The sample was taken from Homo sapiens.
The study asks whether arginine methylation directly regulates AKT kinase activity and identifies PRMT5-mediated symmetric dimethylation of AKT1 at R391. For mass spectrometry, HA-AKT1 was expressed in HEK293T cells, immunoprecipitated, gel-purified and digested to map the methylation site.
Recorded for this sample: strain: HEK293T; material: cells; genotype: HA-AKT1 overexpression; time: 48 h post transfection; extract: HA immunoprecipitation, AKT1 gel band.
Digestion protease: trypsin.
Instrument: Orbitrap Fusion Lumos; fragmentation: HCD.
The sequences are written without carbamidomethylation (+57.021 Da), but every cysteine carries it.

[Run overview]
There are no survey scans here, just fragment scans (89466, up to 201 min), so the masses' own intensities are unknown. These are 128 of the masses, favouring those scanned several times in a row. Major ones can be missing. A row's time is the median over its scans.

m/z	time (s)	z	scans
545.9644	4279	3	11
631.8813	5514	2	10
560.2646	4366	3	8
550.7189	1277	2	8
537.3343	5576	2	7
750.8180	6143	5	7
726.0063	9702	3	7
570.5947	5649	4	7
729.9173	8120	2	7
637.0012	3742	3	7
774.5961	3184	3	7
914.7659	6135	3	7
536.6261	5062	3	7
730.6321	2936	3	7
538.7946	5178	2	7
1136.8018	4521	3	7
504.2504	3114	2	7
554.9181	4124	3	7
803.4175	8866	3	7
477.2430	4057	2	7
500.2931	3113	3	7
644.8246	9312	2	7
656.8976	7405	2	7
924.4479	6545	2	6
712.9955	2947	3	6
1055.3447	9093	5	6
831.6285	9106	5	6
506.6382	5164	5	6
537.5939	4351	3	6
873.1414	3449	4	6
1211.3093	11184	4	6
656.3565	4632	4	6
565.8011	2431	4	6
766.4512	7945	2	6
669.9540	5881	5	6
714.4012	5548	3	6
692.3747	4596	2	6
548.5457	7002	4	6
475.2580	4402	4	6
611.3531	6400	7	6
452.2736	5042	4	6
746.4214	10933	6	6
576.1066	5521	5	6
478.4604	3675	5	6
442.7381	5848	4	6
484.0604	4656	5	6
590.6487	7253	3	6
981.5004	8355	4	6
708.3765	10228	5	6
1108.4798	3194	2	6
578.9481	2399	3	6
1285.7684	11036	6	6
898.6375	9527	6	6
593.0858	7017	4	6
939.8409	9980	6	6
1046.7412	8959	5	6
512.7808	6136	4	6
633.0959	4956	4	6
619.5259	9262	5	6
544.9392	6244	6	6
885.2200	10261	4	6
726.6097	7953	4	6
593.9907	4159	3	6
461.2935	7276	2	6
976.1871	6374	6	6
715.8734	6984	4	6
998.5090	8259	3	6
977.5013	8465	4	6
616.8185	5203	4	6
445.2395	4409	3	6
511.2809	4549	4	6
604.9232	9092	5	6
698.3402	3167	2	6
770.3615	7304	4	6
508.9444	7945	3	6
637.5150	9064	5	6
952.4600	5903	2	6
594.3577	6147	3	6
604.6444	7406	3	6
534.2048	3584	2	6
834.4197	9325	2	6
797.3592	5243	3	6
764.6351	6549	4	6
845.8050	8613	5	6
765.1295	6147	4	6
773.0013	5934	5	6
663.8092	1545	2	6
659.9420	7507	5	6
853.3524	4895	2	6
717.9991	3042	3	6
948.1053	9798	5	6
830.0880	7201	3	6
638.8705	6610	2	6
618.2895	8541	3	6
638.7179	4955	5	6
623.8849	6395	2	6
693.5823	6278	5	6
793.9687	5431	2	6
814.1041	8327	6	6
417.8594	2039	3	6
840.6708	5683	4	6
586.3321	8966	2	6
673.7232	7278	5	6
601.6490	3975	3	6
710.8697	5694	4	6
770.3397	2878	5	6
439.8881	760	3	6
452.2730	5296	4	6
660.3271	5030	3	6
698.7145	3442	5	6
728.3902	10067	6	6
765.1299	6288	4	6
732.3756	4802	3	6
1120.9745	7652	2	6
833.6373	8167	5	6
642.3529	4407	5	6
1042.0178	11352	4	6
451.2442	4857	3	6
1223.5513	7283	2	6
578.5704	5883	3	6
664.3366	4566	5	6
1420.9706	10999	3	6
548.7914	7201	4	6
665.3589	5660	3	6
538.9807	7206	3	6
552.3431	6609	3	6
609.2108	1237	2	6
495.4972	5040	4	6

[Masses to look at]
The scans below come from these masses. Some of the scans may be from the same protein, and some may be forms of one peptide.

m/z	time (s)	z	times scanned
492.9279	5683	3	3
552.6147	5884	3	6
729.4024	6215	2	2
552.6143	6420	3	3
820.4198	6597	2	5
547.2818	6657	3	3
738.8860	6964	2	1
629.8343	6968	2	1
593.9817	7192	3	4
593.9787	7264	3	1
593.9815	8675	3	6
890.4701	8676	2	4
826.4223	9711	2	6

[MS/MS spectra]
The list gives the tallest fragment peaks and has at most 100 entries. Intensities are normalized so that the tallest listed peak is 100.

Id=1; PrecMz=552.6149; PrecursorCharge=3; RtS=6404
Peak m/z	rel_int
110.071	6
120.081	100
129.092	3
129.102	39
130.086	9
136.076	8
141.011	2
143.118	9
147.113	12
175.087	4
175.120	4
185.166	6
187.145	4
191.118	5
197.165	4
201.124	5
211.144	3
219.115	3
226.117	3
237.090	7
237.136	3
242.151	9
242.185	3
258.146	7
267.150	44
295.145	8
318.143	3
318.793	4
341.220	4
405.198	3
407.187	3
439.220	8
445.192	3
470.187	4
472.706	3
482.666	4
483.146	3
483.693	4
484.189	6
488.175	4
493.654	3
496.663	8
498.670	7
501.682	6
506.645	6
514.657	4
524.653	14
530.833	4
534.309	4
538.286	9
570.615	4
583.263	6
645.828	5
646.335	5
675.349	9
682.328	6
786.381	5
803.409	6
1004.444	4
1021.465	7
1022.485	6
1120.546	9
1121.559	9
Assigned peaks:
ion	m/z
y1	147.113
y3	439.220
y4	538.286
y5	675.349
y6	803.409
y7	1021.465
y8	1120.546
y10 2+	645.828
b2	295.145
y1-H2O	129.102
y1-NH3	130.086
y2-H2O	258.146
y6-NH3	786.381
y7-NH3	1004.444
b4-H2O	405.198
b11-NH3 2+	682.328
a2	267.150
internal-FA-CO	191.118
internal-FA	219.115
internal-HV	237.136
internal-AGI	242.151
internal-VW(+31.99)	318.143
internal-AGIV	341.220
internal-VW(+31.99)QH	583.263
Imm-H	110.071
Imm-F	120.081
Imm-Y	136.076
y10 2+ 13C	646.335
ID: FFAGIVW(+31.99)QHVYEK
Chance of being right: 0.90
Source protein: RAC-alpha serine/threonine-protein kinase (AKT1, P31749)

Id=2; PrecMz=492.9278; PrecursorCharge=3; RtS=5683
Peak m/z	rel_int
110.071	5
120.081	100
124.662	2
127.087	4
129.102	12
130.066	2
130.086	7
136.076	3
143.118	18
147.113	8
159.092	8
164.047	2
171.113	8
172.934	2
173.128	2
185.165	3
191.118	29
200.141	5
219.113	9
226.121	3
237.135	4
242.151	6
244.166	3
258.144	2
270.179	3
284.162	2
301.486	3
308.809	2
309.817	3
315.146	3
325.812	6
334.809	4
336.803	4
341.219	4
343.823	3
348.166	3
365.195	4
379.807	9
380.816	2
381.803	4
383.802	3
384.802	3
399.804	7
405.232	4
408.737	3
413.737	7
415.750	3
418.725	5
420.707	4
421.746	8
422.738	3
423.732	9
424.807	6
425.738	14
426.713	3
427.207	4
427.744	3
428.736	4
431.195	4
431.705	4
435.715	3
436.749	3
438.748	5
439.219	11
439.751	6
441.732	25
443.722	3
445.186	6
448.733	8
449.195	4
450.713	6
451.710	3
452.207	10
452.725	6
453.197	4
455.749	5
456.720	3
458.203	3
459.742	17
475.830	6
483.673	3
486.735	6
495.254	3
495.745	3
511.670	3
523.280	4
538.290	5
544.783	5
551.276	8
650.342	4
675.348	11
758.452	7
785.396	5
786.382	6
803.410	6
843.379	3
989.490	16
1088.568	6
Compared with scan 1, this peptide measures about 179.06 Da lighter. Shared peaks include scan 1's y1, y3, y4, y5 and y6.
Assigned peaks:
ion	m/z
y1	147.113
y3	439.219
y4	538.290
y5	675.348
y6	803.410
y7	989.490
y7 2+	495.254
y8	1088.568
y8 2+	544.783
b2	219.113
y1-H2O	129.102
y1-NH3	130.086
y2-H2O	258.144
y2-NH3 2+	130.066
y6-NH3	786.382
y7-NH3 2+	486.735
b7-NH3	785.396
a2	191.118
internal-AGI	242.151
internal-AGIV	341.219
internal-QHV	365.195
internal-WQH	452.207
internal-VWQH	551.276
Imm-H	110.071
Imm-F	120.081
Imm-Y	136.076
Imm-W	159.092
ID: FAGIVWQHVYEK
Chance of being right: 0.99
Source protein: RAC-alpha serine/threonine-protein kinase (AKT1, P31749)

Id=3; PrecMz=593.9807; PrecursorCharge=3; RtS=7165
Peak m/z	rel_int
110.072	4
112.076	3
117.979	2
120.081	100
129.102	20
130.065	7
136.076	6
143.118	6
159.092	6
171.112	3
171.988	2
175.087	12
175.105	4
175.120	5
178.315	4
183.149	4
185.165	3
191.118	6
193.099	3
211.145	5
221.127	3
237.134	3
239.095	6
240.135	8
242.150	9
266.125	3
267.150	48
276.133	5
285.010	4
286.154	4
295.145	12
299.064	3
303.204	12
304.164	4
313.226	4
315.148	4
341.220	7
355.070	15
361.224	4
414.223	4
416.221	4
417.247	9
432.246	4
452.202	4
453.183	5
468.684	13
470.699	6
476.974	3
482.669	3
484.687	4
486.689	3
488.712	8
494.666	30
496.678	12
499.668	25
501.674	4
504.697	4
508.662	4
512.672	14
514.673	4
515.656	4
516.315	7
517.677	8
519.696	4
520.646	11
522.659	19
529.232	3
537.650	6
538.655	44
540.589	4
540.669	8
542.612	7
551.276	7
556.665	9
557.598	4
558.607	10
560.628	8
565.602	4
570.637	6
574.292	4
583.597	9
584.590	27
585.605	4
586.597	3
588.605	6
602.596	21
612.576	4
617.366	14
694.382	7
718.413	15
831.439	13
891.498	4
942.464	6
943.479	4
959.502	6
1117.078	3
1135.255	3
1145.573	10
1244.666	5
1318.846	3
Against scan 1, the neutral mass is about 124.10 Da heavier. Recurring here: scan 1's b2. Shifted by that mass: scan 1's y7 to 1145.573 (y8 here), y8 to 1244.666 (y9 here).
Assigned peaks:
ion	m/z
y2	303.204
y3	432.246
y5	694.382
y6	831.439
y6 2+	416.221
y7	959.502
y8	1145.573
y9	1244.666
b2	295.145
y1-H2O	129.102
y7-NH3	942.464
a2	267.150
internal-AGI	242.150
internal-FAG	276.133
internal-AGIV	341.220
internal-WQH	452.202
internal-VWQH	551.276
Imm-H	110.072
Imm-F	120.081
Imm-Y	136.076
Imm-W	159.092
ID: FFAGIVWQHVYEK(+27.99)K
Chance of being right: 0.75
Source protein: RAC-alpha serine/threonine-protein kinase (AKT1, P31749), if the peptide is right

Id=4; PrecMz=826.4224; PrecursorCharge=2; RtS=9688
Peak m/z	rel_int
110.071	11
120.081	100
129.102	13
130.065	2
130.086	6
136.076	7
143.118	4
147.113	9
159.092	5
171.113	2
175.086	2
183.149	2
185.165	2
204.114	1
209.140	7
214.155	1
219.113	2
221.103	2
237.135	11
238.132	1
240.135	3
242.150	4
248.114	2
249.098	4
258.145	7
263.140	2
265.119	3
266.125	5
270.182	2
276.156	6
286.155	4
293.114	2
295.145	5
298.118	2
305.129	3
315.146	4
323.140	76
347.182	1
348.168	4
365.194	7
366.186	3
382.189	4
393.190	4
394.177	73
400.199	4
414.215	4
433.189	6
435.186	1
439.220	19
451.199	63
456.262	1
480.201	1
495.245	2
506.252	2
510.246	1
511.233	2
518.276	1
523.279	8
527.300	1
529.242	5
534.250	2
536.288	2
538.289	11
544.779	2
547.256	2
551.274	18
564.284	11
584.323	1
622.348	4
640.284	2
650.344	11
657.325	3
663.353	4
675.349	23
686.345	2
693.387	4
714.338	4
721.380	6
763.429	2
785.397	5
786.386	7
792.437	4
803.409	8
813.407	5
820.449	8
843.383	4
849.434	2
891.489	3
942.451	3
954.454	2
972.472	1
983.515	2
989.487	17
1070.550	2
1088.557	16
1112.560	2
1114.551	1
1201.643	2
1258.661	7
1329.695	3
Relative to scan 1, the neutral mass is about 3.99 Da lighter. Recurring here: that scan's y1, y3, y4, y5 and y6.
Assigned peaks:
ion	m/z
y1	147.113
y2	276.156
y3	439.220
y4	538.289
y5	675.349
y6	803.409
y7	989.487
y7 2+	495.245
y8	1088.557
y8 2+	544.779
y9	1201.643
y10	1258.661
y11	1329.695
b2	323.140
b3	394.177
b4	451.199
b5	564.284
b6	663.353
b7	849.434
b9	1114.551
y1-H2O	129.102
y1-NH3	130.086
y2-H2O	258.145
y6-H2O	785.397
y6-NH3	786.386
y8-H2O	1070.550
b2-H2O	305.129
b4-H2O	433.189
a2	295.145
a3	366.186
a5	536.288
internal-GI-CO	143.118
internal-GI	171.113
internal-HV-CO	209.140
internal-FA	219.113
internal-HV	237.135
internal-QH-CO	238.132
internal-AGI	242.150
internal-VY	263.140
internal-YE-CO	265.119
internal-QH	266.125
internal-GIV	270.182
internal-VW	286.155
internal-YE	293.114
internal-WQ	315.146
internal-QHV	365.194
internal-HVY	400.199
internal-VWQ	414.215
internal-GIVW	456.262
internal-IVWQ	527.300
internal-HVYE	529.242
internal-VWQH	551.274
Imm-H	110.071
Imm-F	120.081
Imm-Y	136.076
Imm-W	159.092
ID: (+27.99)-FFAGIVWQHVYEK
Chance of being right: 0.90
Source protein: RAC-alpha serine/threonine-protein kinase (AKT1, P31749)

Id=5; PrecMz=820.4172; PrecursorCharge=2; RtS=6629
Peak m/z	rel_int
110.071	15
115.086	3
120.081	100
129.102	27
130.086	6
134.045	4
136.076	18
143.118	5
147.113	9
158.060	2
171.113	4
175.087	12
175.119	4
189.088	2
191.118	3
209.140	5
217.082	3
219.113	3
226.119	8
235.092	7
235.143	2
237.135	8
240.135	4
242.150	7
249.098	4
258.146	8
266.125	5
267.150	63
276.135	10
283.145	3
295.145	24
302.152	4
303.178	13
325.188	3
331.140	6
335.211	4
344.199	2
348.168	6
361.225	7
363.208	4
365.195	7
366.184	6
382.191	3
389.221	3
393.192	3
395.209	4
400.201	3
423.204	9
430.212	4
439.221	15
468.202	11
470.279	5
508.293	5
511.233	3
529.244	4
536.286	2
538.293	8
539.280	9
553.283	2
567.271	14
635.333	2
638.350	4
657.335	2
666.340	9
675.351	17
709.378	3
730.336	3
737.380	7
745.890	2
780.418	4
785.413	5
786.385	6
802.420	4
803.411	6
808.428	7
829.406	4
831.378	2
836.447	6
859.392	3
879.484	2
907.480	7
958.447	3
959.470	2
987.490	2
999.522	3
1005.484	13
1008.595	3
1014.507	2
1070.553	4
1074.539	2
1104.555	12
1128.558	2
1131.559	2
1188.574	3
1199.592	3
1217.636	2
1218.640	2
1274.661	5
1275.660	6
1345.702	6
Compared with scan 4, this peptide measures about 12.01 Da lighter. Recurring here: that scan's y1, y3, y4, y5 and y6.
Assigned peaks:
ion	m/z
y1	147.113
y3	439.221
y4	538.293
y5	675.351
y6	803.411
y7	1005.484
y8	1104.555
y9	1217.636
y10	1274.661
y11	1345.702
b2	295.145
b3	366.184
b4	423.204
b5	536.286
y1-H2O	129.102
y1-NH3	130.086
y2-H2O	258.146
y5-H2O	657.335
y6-NH3	786.385
b3-H2O	348.168
a2	267.150
a4	395.209
a5	508.293
internal-GI-CO	143.118
internal-GI	171.113
internal-FA-CO	191.118
internal-HV-CO	209.140
internal-FA	219.113
internal-HV	237.135
internal-AGI	242.150
internal-QH	266.125
internal-FAG	276.135
internal-VW(+15.99)	302.152
internal-W(+15.99)Q	331.140
internal-QHV	365.195
internal-FAGI	389.221
internal-HVY	400.201
internal-VW(+15.99)Q	430.212
internal-W(+15.99)QH	468.202
internal-HVYE	529.244
internal-VW(+15.99)QH	567.271
Imm-H	110.071
Imm-F	120.081
Imm-Y	136.076
y9 13C	1218.640
y10 13C	1275.660
ID: FFAGIVW(+15.99)QHVYEK
Chance of being right: 0.75
Source protein: RAC-alpha serine/threonine-protein kinase (AKT1, P31749), if the peptide is right

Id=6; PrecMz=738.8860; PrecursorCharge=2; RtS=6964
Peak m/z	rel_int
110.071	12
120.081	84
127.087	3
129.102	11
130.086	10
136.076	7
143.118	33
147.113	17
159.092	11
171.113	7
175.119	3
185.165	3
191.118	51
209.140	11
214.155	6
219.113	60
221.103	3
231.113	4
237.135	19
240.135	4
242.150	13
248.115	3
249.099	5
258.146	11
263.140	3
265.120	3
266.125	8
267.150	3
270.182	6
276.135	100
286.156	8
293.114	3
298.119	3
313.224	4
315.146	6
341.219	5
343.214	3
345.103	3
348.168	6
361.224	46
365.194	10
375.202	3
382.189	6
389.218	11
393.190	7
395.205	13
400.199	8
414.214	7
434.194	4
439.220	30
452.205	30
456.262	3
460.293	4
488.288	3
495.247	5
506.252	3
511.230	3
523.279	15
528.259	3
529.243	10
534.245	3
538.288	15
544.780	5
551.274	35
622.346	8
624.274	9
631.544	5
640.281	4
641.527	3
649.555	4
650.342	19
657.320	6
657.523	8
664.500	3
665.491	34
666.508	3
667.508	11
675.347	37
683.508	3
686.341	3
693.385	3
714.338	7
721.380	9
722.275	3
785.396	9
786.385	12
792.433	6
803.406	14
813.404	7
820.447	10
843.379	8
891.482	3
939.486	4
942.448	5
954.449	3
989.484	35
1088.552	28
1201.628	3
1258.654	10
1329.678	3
The same neutral mass as scan 2, at another charge, but 21 min later. Recurring here: that scan's y3, y4, y5, y6, y7, y7 2+, y8 and y8 2+.
Assigned peaks:
ion	m/z
y1	147.113
y3	439.220
y4	538.288
y5	675.347
y6	803.406
y7	989.484
y7 2+	495.247
y8	1088.552
y8 2+	544.780
y10	1258.654
b2	219.113
b3	276.135
b4	389.218
b5	488.288
b8	939.486
b10	1201.628
y1-H2O	129.102
y1-NH3	130.086
y2-H2O	258.146
y6-NH3	786.385
b7-NH3	785.396
b11-NH3 2+	657.320
a2	191.118
a4	361.224
a5	460.293
internal-GI-CO	143.118
internal-GI	171.113
internal-HV-CO	209.140
internal-HV	237.135
internal-AGI	242.150
internal-VY	263.140
internal-YE-CO	265.120
internal-QH	266.125
internal-GIV	270.182
internal-VW	286.156
internal-YE	293.114
internal-WQ	315.146
internal-AGIV	341.219
internal-QHV	365.194
internal-HVY	400.199
internal-VWQ	414.214
internal-WQH	452.205
internal-GIVW	456.262
internal-QHVY	528.259
internal-HVYE	529.243
internal-VWQH	551.274
Imm-H	110.071
Imm-F	120.081
Imm-Y	136.076
Imm-W	159.092
ID: FAGIVWQHVYEK
Chance of being right: 0.99
Source protein: RAC-alpha serine/threonine-protein kinase (AKT1, P31749)

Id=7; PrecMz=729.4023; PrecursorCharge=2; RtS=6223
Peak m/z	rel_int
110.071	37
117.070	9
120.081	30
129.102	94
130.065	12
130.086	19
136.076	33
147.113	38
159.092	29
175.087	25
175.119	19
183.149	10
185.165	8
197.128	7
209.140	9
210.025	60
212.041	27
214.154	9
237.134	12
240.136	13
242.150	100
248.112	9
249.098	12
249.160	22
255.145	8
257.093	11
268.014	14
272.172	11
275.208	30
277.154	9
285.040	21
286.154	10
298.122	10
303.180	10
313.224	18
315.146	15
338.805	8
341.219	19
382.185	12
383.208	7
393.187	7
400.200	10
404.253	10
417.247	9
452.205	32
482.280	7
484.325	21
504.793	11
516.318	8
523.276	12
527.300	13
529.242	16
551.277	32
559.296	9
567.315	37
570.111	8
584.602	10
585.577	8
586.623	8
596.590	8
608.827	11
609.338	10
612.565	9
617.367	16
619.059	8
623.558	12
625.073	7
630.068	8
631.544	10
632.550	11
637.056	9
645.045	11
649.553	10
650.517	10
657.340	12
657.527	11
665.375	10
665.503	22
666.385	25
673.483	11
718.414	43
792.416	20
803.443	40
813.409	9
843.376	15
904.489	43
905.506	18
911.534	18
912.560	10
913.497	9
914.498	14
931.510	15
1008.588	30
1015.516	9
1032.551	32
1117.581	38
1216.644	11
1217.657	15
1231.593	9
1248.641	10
Assigned peaks:
ion	m/z
y1	147.113
y2	275.208
y3	404.253
y4	567.315
y5	666.385
y6	803.443
y7	931.510
y8	1117.581
y8 2+	559.296
y9	1216.644
y9 2+	608.827
y10 2+	665.375
b3	242.150
b4	341.219
b5	527.300
b7	792.416
y1-H2O	129.102
y1-NH3	130.086
y7-H2O	913.497
a3	214.154
a4	313.224
internal-HVY	400.200
internal-WQH	452.205
internal-HVYE	529.242
internal-VWQH	551.277
Imm-H	110.071
Imm-Y	136.076
Imm-W	159.092
y9 13C	1217.657
ID: AGIVWQHVYEKK
Chance of being right: 0.99
Source protein: RAC-alpha serine/threonine-protein kinase (AKT1, P31749)

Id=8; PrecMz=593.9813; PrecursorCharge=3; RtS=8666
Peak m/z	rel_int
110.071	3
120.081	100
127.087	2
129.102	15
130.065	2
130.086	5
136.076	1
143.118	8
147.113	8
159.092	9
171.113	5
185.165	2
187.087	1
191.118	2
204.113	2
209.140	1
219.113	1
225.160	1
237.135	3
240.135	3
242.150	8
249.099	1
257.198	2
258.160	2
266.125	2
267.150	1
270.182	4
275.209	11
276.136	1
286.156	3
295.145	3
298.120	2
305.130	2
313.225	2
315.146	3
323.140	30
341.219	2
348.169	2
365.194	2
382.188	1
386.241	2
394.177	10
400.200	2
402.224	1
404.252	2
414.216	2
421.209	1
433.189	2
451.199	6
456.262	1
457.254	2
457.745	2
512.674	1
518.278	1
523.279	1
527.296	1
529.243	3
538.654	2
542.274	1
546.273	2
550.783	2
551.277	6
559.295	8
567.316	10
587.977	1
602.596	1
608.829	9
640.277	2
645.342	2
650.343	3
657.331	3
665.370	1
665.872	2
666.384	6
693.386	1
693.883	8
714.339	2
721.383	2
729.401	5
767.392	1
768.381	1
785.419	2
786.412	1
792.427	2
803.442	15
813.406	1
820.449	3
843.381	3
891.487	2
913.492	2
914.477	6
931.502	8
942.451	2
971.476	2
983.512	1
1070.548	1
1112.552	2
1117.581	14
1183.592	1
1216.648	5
Compared with scan 4, the neutral mass is about 128.09 Da heavier. Shared peaks include scan 4's b2, b3, b4 and y1. Shifted by that mass: scan 4's y2 to 404.252 (y3 here), y3 to 567.316 (y4 here), y4 to 666.384 (y5 here), y5 to 803.442 (y6 here), y6 to 931.502 (y7 here).
Assigned peaks:
ion	m/z
y1	147.113
y2	275.209
y3	404.252
y4	567.316
y5	666.384
y6	803.442
y6 2+	402.224
y7	931.502
y8	1117.581
y8 2+	559.295
y9	1216.648
y9 2+	608.829
y10 2+	665.370
y11 2+	693.883
y12 2+	729.401
b2	323.140
b3	394.177
b4	451.199
y1-H2O	129.102
y1-NH3	130.086
y2-H2O	257.198
y3-H2O	386.241
y6-NH3	786.412
y7-H2O	913.492
y7-NH3	914.477
y7-H2O 2+	457.254
y7-NH3 2+	457.745
y8-NH3 2+	550.783
b2-H2O	305.130
b4-H2O	433.189
b5-H2O	546.273
b6-H2O	645.342
a2	295.145
prec-H2O 3+	587.977
internal-GI-CO	143.118
internal-GI	171.113
internal-FA-CO	191.118
internal-HV-CO	209.140
internal-FA	219.113
internal-HV	237.135
internal-AGI	242.150
internal-VW-CO	258.160
internal-QH	266.125
internal-GIV	270.182
internal-FAG	276.136
internal-VW	286.156
internal-WQ	315.146
internal-AGIV	341.219
internal-QHV	365.194
internal-HVY	400.200
internal-VWQ	414.216
internal-YEK	421.209
internal-GIVW	456.262
internal-IVWQ	527.296
internal-HVYE	529.243
internal-VWQH	551.277
Imm-H	110.071
Imm-F	120.081
Imm-Y	136.076
Imm-W	159.092
y10 2+ 13C	665.872
ID: (+27.99)-FFAGIVWQHVYEKK
Chance of being right: 0.60
Source protein: RAC-alpha serine/threonine-protein kinase (AKT1, P31749), if the peptide is right

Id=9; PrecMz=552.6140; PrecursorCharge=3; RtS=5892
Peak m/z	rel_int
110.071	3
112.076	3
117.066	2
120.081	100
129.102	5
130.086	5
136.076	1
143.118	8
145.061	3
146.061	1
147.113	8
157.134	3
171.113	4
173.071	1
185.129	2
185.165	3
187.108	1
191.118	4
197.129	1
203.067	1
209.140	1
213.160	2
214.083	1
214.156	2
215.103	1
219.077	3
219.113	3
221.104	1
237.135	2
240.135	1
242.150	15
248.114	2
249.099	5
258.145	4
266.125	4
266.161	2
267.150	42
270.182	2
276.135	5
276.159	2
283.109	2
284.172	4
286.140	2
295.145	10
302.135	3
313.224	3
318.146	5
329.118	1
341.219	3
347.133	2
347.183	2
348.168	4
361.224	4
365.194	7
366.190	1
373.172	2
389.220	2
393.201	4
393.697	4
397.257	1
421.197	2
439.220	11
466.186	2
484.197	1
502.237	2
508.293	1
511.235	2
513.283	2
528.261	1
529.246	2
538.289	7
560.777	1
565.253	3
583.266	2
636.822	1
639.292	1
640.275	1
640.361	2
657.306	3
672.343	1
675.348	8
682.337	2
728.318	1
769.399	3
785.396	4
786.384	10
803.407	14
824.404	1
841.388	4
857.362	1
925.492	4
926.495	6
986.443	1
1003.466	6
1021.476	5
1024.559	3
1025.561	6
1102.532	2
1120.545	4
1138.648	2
Same precursor as scan 1, but 9 min earlier. The peaks in common include that scan's b2, y1, y3, y4, y5, y6, y7 and y8.
Assigned peaks:
ion	m/z
y1	147.113
y2	276.159
y3	439.220
y4	538.289
y5	675.348
y6	803.407
y7	1021.476
y8	1120.545
y8 2+	560.777
b2	295.145
y1-H2O	129.102
y1-NH3	130.086
y2-H2O	258.145
y6-H2O	785.396
y6-NH3	786.384
y6-H2O 2+	393.201
y6-NH3 2+	393.697
y7-H2O	1003.466
y7-H2O 2+	502.237
y8-H2O	1102.532
y10-H2O 2+	636.822
y11-H2O 2+	672.343
b3-H2O	348.168
a2	267.150
internal-GI-CO	143.118
internal-GI	171.113
internal-IV-CO	185.165
internal-FA-CO	191.118
internal-HV-CO	209.140
internal-IV	213.160
internal-FA	219.113
internal-HV	237.135
internal-AGI	242.150
internal-QH	266.125
internal-GIV	270.182
internal-FAG	276.135
internal-VW(+31.99)	318.146
internal-AGIV	341.219
internal-QHV	365.194
internal-FAGI	389.220
internal-W(+31.99)QH	484.197
internal-QHVY	528.261
internal-VW(+31.99)QH	583.266
Imm-H	110.071
Imm-F	120.081
Imm-Y	136.076
ID: FFAGIVW(+31.99)QHVYEK
Chance of being right: 0.90
Source protein: RAC-alpha serine/threonine-protein kinase (AKT1, P31749)

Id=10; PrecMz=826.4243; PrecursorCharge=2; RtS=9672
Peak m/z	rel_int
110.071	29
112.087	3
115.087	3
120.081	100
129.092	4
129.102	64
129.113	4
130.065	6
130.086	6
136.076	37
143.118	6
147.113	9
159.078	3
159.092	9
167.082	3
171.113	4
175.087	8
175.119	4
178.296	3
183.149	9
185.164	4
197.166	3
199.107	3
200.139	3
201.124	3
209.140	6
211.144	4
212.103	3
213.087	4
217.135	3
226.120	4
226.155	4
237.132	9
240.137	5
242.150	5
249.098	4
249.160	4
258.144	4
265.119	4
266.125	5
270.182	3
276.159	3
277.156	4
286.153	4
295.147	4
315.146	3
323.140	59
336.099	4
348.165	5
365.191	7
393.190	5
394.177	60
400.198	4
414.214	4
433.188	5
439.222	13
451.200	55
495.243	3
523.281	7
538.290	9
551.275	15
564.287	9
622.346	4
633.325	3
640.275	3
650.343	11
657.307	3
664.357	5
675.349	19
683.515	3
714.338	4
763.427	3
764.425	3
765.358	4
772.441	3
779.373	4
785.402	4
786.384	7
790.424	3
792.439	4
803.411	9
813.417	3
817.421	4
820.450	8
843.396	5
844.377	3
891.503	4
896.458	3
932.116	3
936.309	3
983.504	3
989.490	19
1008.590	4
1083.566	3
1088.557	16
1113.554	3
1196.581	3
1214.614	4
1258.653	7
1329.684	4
Same precursor as scan 4 and at about the same time. The peaks in common include scan 4's y3, y4, y5, y6, y7, y7 2+, y8 and y10.
Assigned peaks:
ion	m/z
y1	147.113
y2	276.159
y3	439.222
y4	538.290
y5	675.349
y6	803.411
y7	989.490
y7 2+	495.243
y8	1088.557
y10	1258.653
b2	323.140
b3	394.177
b4	451.200
b5	564.287
y1-H2O	129.102
y1-NH3	130.086
y2-H2O	258.144
y6-H2O	785.402
y6-NH3	786.384
b4-H2O	433.188
b10-NH3	1196.581
a2	295.147
prec-H2O 2+	817.421
internal-GI-CO	143.118
internal-GI	171.113
internal-AGI	242.150
internal-QH	266.125
internal-GIV	270.182
internal-WQ	315.146
internal-HVY	400.198
internal-VWQ	414.214
internal-VWQH	551.275
Imm-H	110.071
Imm-F	120.081
Imm-Y	136.076
Imm-W	159.092
ID: (+27.99)-FFAGIVWQHVYEK
Chance of being right: 0.90
Source protein: RAC-alpha serine/threonine-protein kinase (AKT1, P31749)

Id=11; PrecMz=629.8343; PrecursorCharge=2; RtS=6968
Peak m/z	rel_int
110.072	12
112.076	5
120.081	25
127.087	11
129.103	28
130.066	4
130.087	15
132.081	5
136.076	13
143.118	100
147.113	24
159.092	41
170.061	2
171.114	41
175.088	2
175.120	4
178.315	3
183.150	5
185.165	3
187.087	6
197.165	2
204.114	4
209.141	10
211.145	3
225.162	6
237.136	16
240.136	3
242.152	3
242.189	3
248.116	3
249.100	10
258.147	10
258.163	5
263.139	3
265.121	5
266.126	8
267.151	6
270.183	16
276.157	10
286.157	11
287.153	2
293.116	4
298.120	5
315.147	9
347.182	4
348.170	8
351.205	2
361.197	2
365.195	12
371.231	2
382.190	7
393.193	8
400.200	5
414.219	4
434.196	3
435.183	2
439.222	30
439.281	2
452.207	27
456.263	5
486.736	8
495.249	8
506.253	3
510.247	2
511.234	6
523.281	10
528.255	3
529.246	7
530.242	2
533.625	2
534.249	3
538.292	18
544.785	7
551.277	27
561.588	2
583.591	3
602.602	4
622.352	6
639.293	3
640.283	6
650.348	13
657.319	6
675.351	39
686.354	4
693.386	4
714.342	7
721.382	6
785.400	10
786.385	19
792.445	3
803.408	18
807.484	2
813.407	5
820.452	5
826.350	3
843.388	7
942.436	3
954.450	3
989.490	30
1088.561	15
Compared with scan 6, the neutral mass is about 218.10 Da lighter. Recurring here: scan 6's y3, y4, y5, y6, y7, y7 2+, y8 and y8 2+. Shifted by that mass: that scan's b4 to 171.114 (b2 here), b5 to 270.183 (b3 here), b8 to 721.382 (b6 here).
Assigned peaks:
ion	m/z
y1	147.113
y2	276.157
y3	439.222
y4	538.292
y5	675.351
y6	803.408
y7	989.490
y7 2+	495.249
y8	1088.561
y8 2+	544.785
b2	171.114
b3	270.183
b4	456.263
b6	721.382
b6 2+	361.197
b7	820.452
y1-H2O	129.103
y1-NH3	130.087
y2-H2O	258.147
y6-H2O	785.400
y6-NH3	786.385
y7-NH3 2+	486.736
a2	143.118
a3	242.189
a6	693.386
internal-HV-CO	209.141
internal-HV	237.136
internal-VW-CO	258.163
internal-VY	263.139
internal-YE-CO	265.121
internal-QH	266.126
internal-VW	286.157
internal-WQ-CO	287.153
internal-YE	293.116
internal-WQ	315.147
internal-QHV	365.195
internal-HVY	400.200
internal-VWQ	414.219
internal-WQH	452.207
internal-HVYE	529.246
internal-VWQH	551.277
Imm-H	110.072
Imm-Y	136.076
Imm-W	159.092
ID: GIVWQHVYEK
Chance of being right: 0.99
Source protein: RAC-alpha serine/threonine-protein kinase (AKT1, P31749)

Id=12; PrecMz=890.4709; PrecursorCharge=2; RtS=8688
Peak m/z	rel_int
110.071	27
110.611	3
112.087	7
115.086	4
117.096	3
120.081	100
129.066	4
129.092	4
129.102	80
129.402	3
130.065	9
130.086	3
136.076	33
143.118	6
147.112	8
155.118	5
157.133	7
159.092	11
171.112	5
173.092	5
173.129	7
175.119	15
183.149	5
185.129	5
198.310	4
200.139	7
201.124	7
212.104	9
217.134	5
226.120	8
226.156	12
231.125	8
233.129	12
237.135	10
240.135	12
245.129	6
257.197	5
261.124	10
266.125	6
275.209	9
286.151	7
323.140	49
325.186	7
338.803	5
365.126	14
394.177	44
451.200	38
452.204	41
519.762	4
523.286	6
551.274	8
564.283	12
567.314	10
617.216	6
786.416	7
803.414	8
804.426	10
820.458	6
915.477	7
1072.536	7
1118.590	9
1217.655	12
Relative to scan 10, this peptide measures about 128.09 Da heavier. The peaks in common include that scan's b2, b3, b4, b5 and y1. Shifted by that mass: that scan's y3 to 567.314 (y4 here).
Assigned peaks:
ion	m/z
y1	147.112
y2	275.209
y4	567.314
b2	323.140
b3	394.177
b4	451.200
b5	564.283
y1-H2O	129.102
y1-NH3	130.086
y2-H2O	257.197
y6-NH3	786.416
internal-AG	129.066
internal-GI-CO	143.118
internal-GI	171.112
internal-HV	237.135
internal-QH	266.125
internal-WQH	452.204
internal-VWQH	551.274
Imm-H	110.071
Imm-F	120.081
Imm-Y	136.076
Imm-W	159.092
ID: (+27.99)-FFAGIVWQHVYEKK
Chance of being right: 0.90
Source protein: RAC-alpha serine/threonine-protein kinase (AKT1, P31749)

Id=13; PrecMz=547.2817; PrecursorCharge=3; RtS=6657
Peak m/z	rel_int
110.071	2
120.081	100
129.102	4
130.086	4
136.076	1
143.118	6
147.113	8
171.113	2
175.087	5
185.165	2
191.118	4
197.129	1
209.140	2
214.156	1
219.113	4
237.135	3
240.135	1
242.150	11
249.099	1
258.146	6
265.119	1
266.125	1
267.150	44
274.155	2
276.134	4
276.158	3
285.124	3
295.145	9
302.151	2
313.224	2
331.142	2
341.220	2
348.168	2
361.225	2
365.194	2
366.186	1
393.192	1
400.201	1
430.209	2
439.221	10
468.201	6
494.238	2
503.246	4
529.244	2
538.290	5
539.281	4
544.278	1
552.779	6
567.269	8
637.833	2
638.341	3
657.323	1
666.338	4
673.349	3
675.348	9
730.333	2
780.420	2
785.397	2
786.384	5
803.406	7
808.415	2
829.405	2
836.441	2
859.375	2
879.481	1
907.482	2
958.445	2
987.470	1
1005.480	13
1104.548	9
Relative to scan 4, this peptide measures about 12.01 Da lighter. Shared peaks include that scan's y1, y2, y3, y4, y5 and y6.
Assigned peaks:
ion	m/z
y1	147.113
y2	276.158
y3	439.221
y4	538.290
y5	675.348
y6	803.406
y7	1005.480
y7 2+	503.246
y8	1104.548
y8 2+	552.779
y10 2+	637.833
y11 2+	673.349
b2	295.145
b3	366.186
y1-H2O	129.102
y1-NH3	130.086
y2-H2O	258.146
y6-H2O	785.397
y6-NH3	786.384
y7-H2O	987.470
y7-H2O 2+	494.238
b3-H2O	348.168
a2	267.150
internal-GI-CO	143.118
internal-GI	171.113
internal-FA-CO	191.118
internal-HV-CO	209.140
internal-FA	219.113
internal-HV	237.135
internal-AGI	242.150
internal-QH	266.125
internal-VW(+15.99)-CO	274.155
internal-FAG	276.134
internal-VW(+15.99)	302.151
internal-W(+15.99)Q	331.142
internal-AGIV	341.220
internal-QHV	365.194
internal-HVY	400.201
internal-VW(+15.99)Q	430.209
internal-W(+15.99)QH	468.201
internal-HVYE	529.244
internal-VW(+15.99)QH	567.269
Imm-H	110.071
Imm-F	120.081
Imm-Y	136.076
ID: FFAGIVW(+15.99)QHVYEK
Chance of being right: 0.90
Source protein: RAC-alpha serine/threonine-protein kinase (AKT1, P31749)

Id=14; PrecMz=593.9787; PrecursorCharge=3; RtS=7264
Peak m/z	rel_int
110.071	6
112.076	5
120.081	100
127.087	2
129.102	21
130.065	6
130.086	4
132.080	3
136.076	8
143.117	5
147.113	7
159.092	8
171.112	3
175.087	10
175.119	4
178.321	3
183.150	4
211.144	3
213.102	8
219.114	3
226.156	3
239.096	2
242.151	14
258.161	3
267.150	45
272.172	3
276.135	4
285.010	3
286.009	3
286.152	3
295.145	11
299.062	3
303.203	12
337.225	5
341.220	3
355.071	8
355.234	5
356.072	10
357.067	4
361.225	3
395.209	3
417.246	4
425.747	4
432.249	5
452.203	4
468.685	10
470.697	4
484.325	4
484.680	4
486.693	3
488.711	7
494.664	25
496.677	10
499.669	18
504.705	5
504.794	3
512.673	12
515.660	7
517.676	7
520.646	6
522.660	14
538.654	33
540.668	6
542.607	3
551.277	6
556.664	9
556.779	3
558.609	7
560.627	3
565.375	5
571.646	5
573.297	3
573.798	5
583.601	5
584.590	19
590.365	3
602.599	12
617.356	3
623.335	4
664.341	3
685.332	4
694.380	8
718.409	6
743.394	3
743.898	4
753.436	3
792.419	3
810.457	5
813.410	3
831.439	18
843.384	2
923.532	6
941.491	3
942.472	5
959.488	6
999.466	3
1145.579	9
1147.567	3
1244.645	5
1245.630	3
Compared with scan 1, this peptide measures about 124.09 Da heavier. The peaks in common include that scan's b2 and y1. Shifted by that mass: scan 1's y7 to 1145.579 (y8 here), y8 to 1244.645 (y9 here).
Assigned peaks:
ion	m/z
y1	147.113
y2	303.203
y3	432.249
y5	694.380
y6	831.439
y7	959.488
y8	1145.579
y8 2+	573.297
y9	1244.645
y12 2+	743.394
b2	295.145
y1-H2O	129.102
y1-NH3	130.086
y7-H2O	941.491
y7-NH3	942.472
a2	267.150
internal-AGI	242.151
internal-FAG	276.135
internal-AGIV	341.220
internal-WQH	452.203
internal-VWQH	551.277
Imm-H	110.071
Imm-F	120.081
Imm-Y	136.076
Imm-W	159.092
y12 2+ 13C	743.898
ID: FFAGIVWQHVYEK(+27.99)K
Chance of being right: 0.90
Source protein: RAC-alpha serine/threonine-protein kinase (AKT1, P31749)

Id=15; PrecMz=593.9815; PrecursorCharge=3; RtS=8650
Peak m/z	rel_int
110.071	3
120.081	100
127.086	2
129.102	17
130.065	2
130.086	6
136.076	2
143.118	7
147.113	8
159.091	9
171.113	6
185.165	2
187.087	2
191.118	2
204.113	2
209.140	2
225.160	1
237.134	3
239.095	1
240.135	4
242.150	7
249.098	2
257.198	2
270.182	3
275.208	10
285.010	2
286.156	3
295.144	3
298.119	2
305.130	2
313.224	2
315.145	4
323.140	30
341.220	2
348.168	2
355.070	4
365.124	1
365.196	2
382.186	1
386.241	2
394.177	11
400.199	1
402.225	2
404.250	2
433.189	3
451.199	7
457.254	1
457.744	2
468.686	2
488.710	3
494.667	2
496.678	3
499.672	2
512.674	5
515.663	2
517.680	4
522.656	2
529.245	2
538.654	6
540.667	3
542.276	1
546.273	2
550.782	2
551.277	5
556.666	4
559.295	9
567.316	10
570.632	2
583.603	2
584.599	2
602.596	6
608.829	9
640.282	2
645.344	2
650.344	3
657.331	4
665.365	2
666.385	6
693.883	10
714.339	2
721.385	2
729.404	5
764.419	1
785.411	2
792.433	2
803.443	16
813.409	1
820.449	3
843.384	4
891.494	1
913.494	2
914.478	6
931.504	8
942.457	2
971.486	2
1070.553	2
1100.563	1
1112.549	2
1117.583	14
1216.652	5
Same neutral mass as scan 12, at another charge. Shared peaks include that scan's b2, b3, b4, y1, y2 and y4.
Assigned peaks:
ion	m/z
y1	147.113
y2	275.208
y3	404.250
y4	567.316
y5	666.385
y6	803.443
y6 2+	402.225
y7	931.504
y8	1117.583
y8 2+	559.295
y9	1216.652
y9 2+	608.829
y10 2+	665.365
y11 2+	693.883
y12 2+	729.404
b2	323.140
b3	394.177
b4	451.199
y1-H2O	129.102
y1-NH3	130.086
y2-H2O	257.198
y3-H2O	386.241
y7-H2O	913.494
y7-NH3	914.478
y7-H2O 2+	457.254
y7-NH3 2+	457.744
y8-NH3	1100.563
y8-NH3 2+	550.782
b2-H2O	305.130
b4-H2O	433.189
b5-H2O	546.273
b6-H2O	645.344
a2	295.144
internal-GI-CO	143.118
internal-GI	171.113
internal-HV-CO	209.140
internal-HV	237.134
internal-AGI	242.150
internal-GIV	270.182
internal-VW	286.156
internal-WQ	315.145
internal-AGIV	341.220
internal-QHV	365.196
internal-HVY	400.199
internal-HVYE	529.245
internal-VWQH	551.277
Imm-H	110.071
Imm-F	120.081
Imm-Y	136.076
Imm-W	159.091
ID: (+27.99)-FFAGIVWQHVYEKK
Chance of being right: 0.60
Source protein: RAC-alpha serine/threonine-protein kinase (AKT1, P31749), if the peptide is right

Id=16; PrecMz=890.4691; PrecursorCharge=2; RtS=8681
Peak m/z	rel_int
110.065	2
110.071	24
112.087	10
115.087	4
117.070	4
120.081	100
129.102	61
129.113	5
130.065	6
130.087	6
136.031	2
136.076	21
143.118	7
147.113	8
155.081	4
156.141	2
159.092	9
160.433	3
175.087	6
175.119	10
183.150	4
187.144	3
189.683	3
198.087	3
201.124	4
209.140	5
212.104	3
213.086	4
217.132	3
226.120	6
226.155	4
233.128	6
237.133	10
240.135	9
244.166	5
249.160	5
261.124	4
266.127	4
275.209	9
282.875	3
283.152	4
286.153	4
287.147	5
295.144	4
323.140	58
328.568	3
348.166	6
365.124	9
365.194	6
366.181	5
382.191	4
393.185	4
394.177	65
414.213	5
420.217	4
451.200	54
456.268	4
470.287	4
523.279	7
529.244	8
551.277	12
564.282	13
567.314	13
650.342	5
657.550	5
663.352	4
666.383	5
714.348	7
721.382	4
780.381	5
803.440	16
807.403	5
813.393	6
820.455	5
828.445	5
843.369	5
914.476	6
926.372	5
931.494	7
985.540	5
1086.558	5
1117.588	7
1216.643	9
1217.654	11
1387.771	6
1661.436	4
The same precursor as scan 12 and at about the same time. Shared peaks include scan 12's b2, b3, b4, b5, y1, y2 and y4.
Assigned peaks:
ion	m/z
y1	147.113
y2	275.209
y4	567.314
y5	666.383
y6	803.440
y7	931.494
y8	1117.588
y9	1216.643
b2	323.140
b3	394.177
b4	451.200
b5	564.282
b6	663.352
y1-H2O	129.102
y1-NH3	130.087
y7-NH3	914.476
a2	295.144
a3	366.181
internal-HV-CO	209.140
internal-HV	237.133
internal-QH	266.127
internal-VW	286.153
internal-QHV	365.194
internal-VWQ	414.213
internal-HVYE	529.244
internal-VWQH	551.277
Imm-H	110.071
Imm-F	120.081
Imm-Y	136.076
Imm-W	159.092
y9 13C	1217.654
ID: (+27.99)-FFAGIVWQHVYEKK
Chance of being right: 0.90
Source protein: RAC-alpha serine/threonine-protein kinase (AKT1, P31749)

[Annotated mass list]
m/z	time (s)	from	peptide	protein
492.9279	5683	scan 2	FAGIVWQHVYEK	AKT1
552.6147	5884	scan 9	FFAGIVW(+31.99)QHVYEK	AKT1
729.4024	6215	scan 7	AGIVWQHVYEKK	AKT1
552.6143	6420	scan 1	FFAGIVW(+31.99)QHVYEK	AKT1
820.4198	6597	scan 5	FFAGIVW(+15.99)QHVYEK (uncertain)	AKT1, if the peptide is right
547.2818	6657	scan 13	FFAGIVW(+15.99)QHVYEK	AKT1
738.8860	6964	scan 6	FAGIVWQHVYEK	AKT1
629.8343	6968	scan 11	GIVWQHVYEK	AKT1
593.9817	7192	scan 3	FFAGIVWQHVYEK(+27.99)K (uncertain)	AKT1, if the peptide is right
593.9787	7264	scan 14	FFAGIVWQHVYEK(+27.99)K	AKT1
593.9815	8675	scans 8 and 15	(+27.99)-FFAGIVWQHVYEKK (uncertain)	AKT1, if the peptide is right
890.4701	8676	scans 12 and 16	(+27.99)-FFAGIVWQHVYEKK	AKT1
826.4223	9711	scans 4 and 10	(+27.99)-FFAGIVWQHVYEK	AKT1

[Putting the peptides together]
- Scans 1, 2, 4, 6, 7, 9, 10, 11, 12, 13, 14 and 16: 5 peptides of RAC-alpha serine/threonine-protein kinase (AKT1, P31749). These scans cover residues 407-420 of its 480 residues. Scans 3, 5, 8 and 15 may belong here too.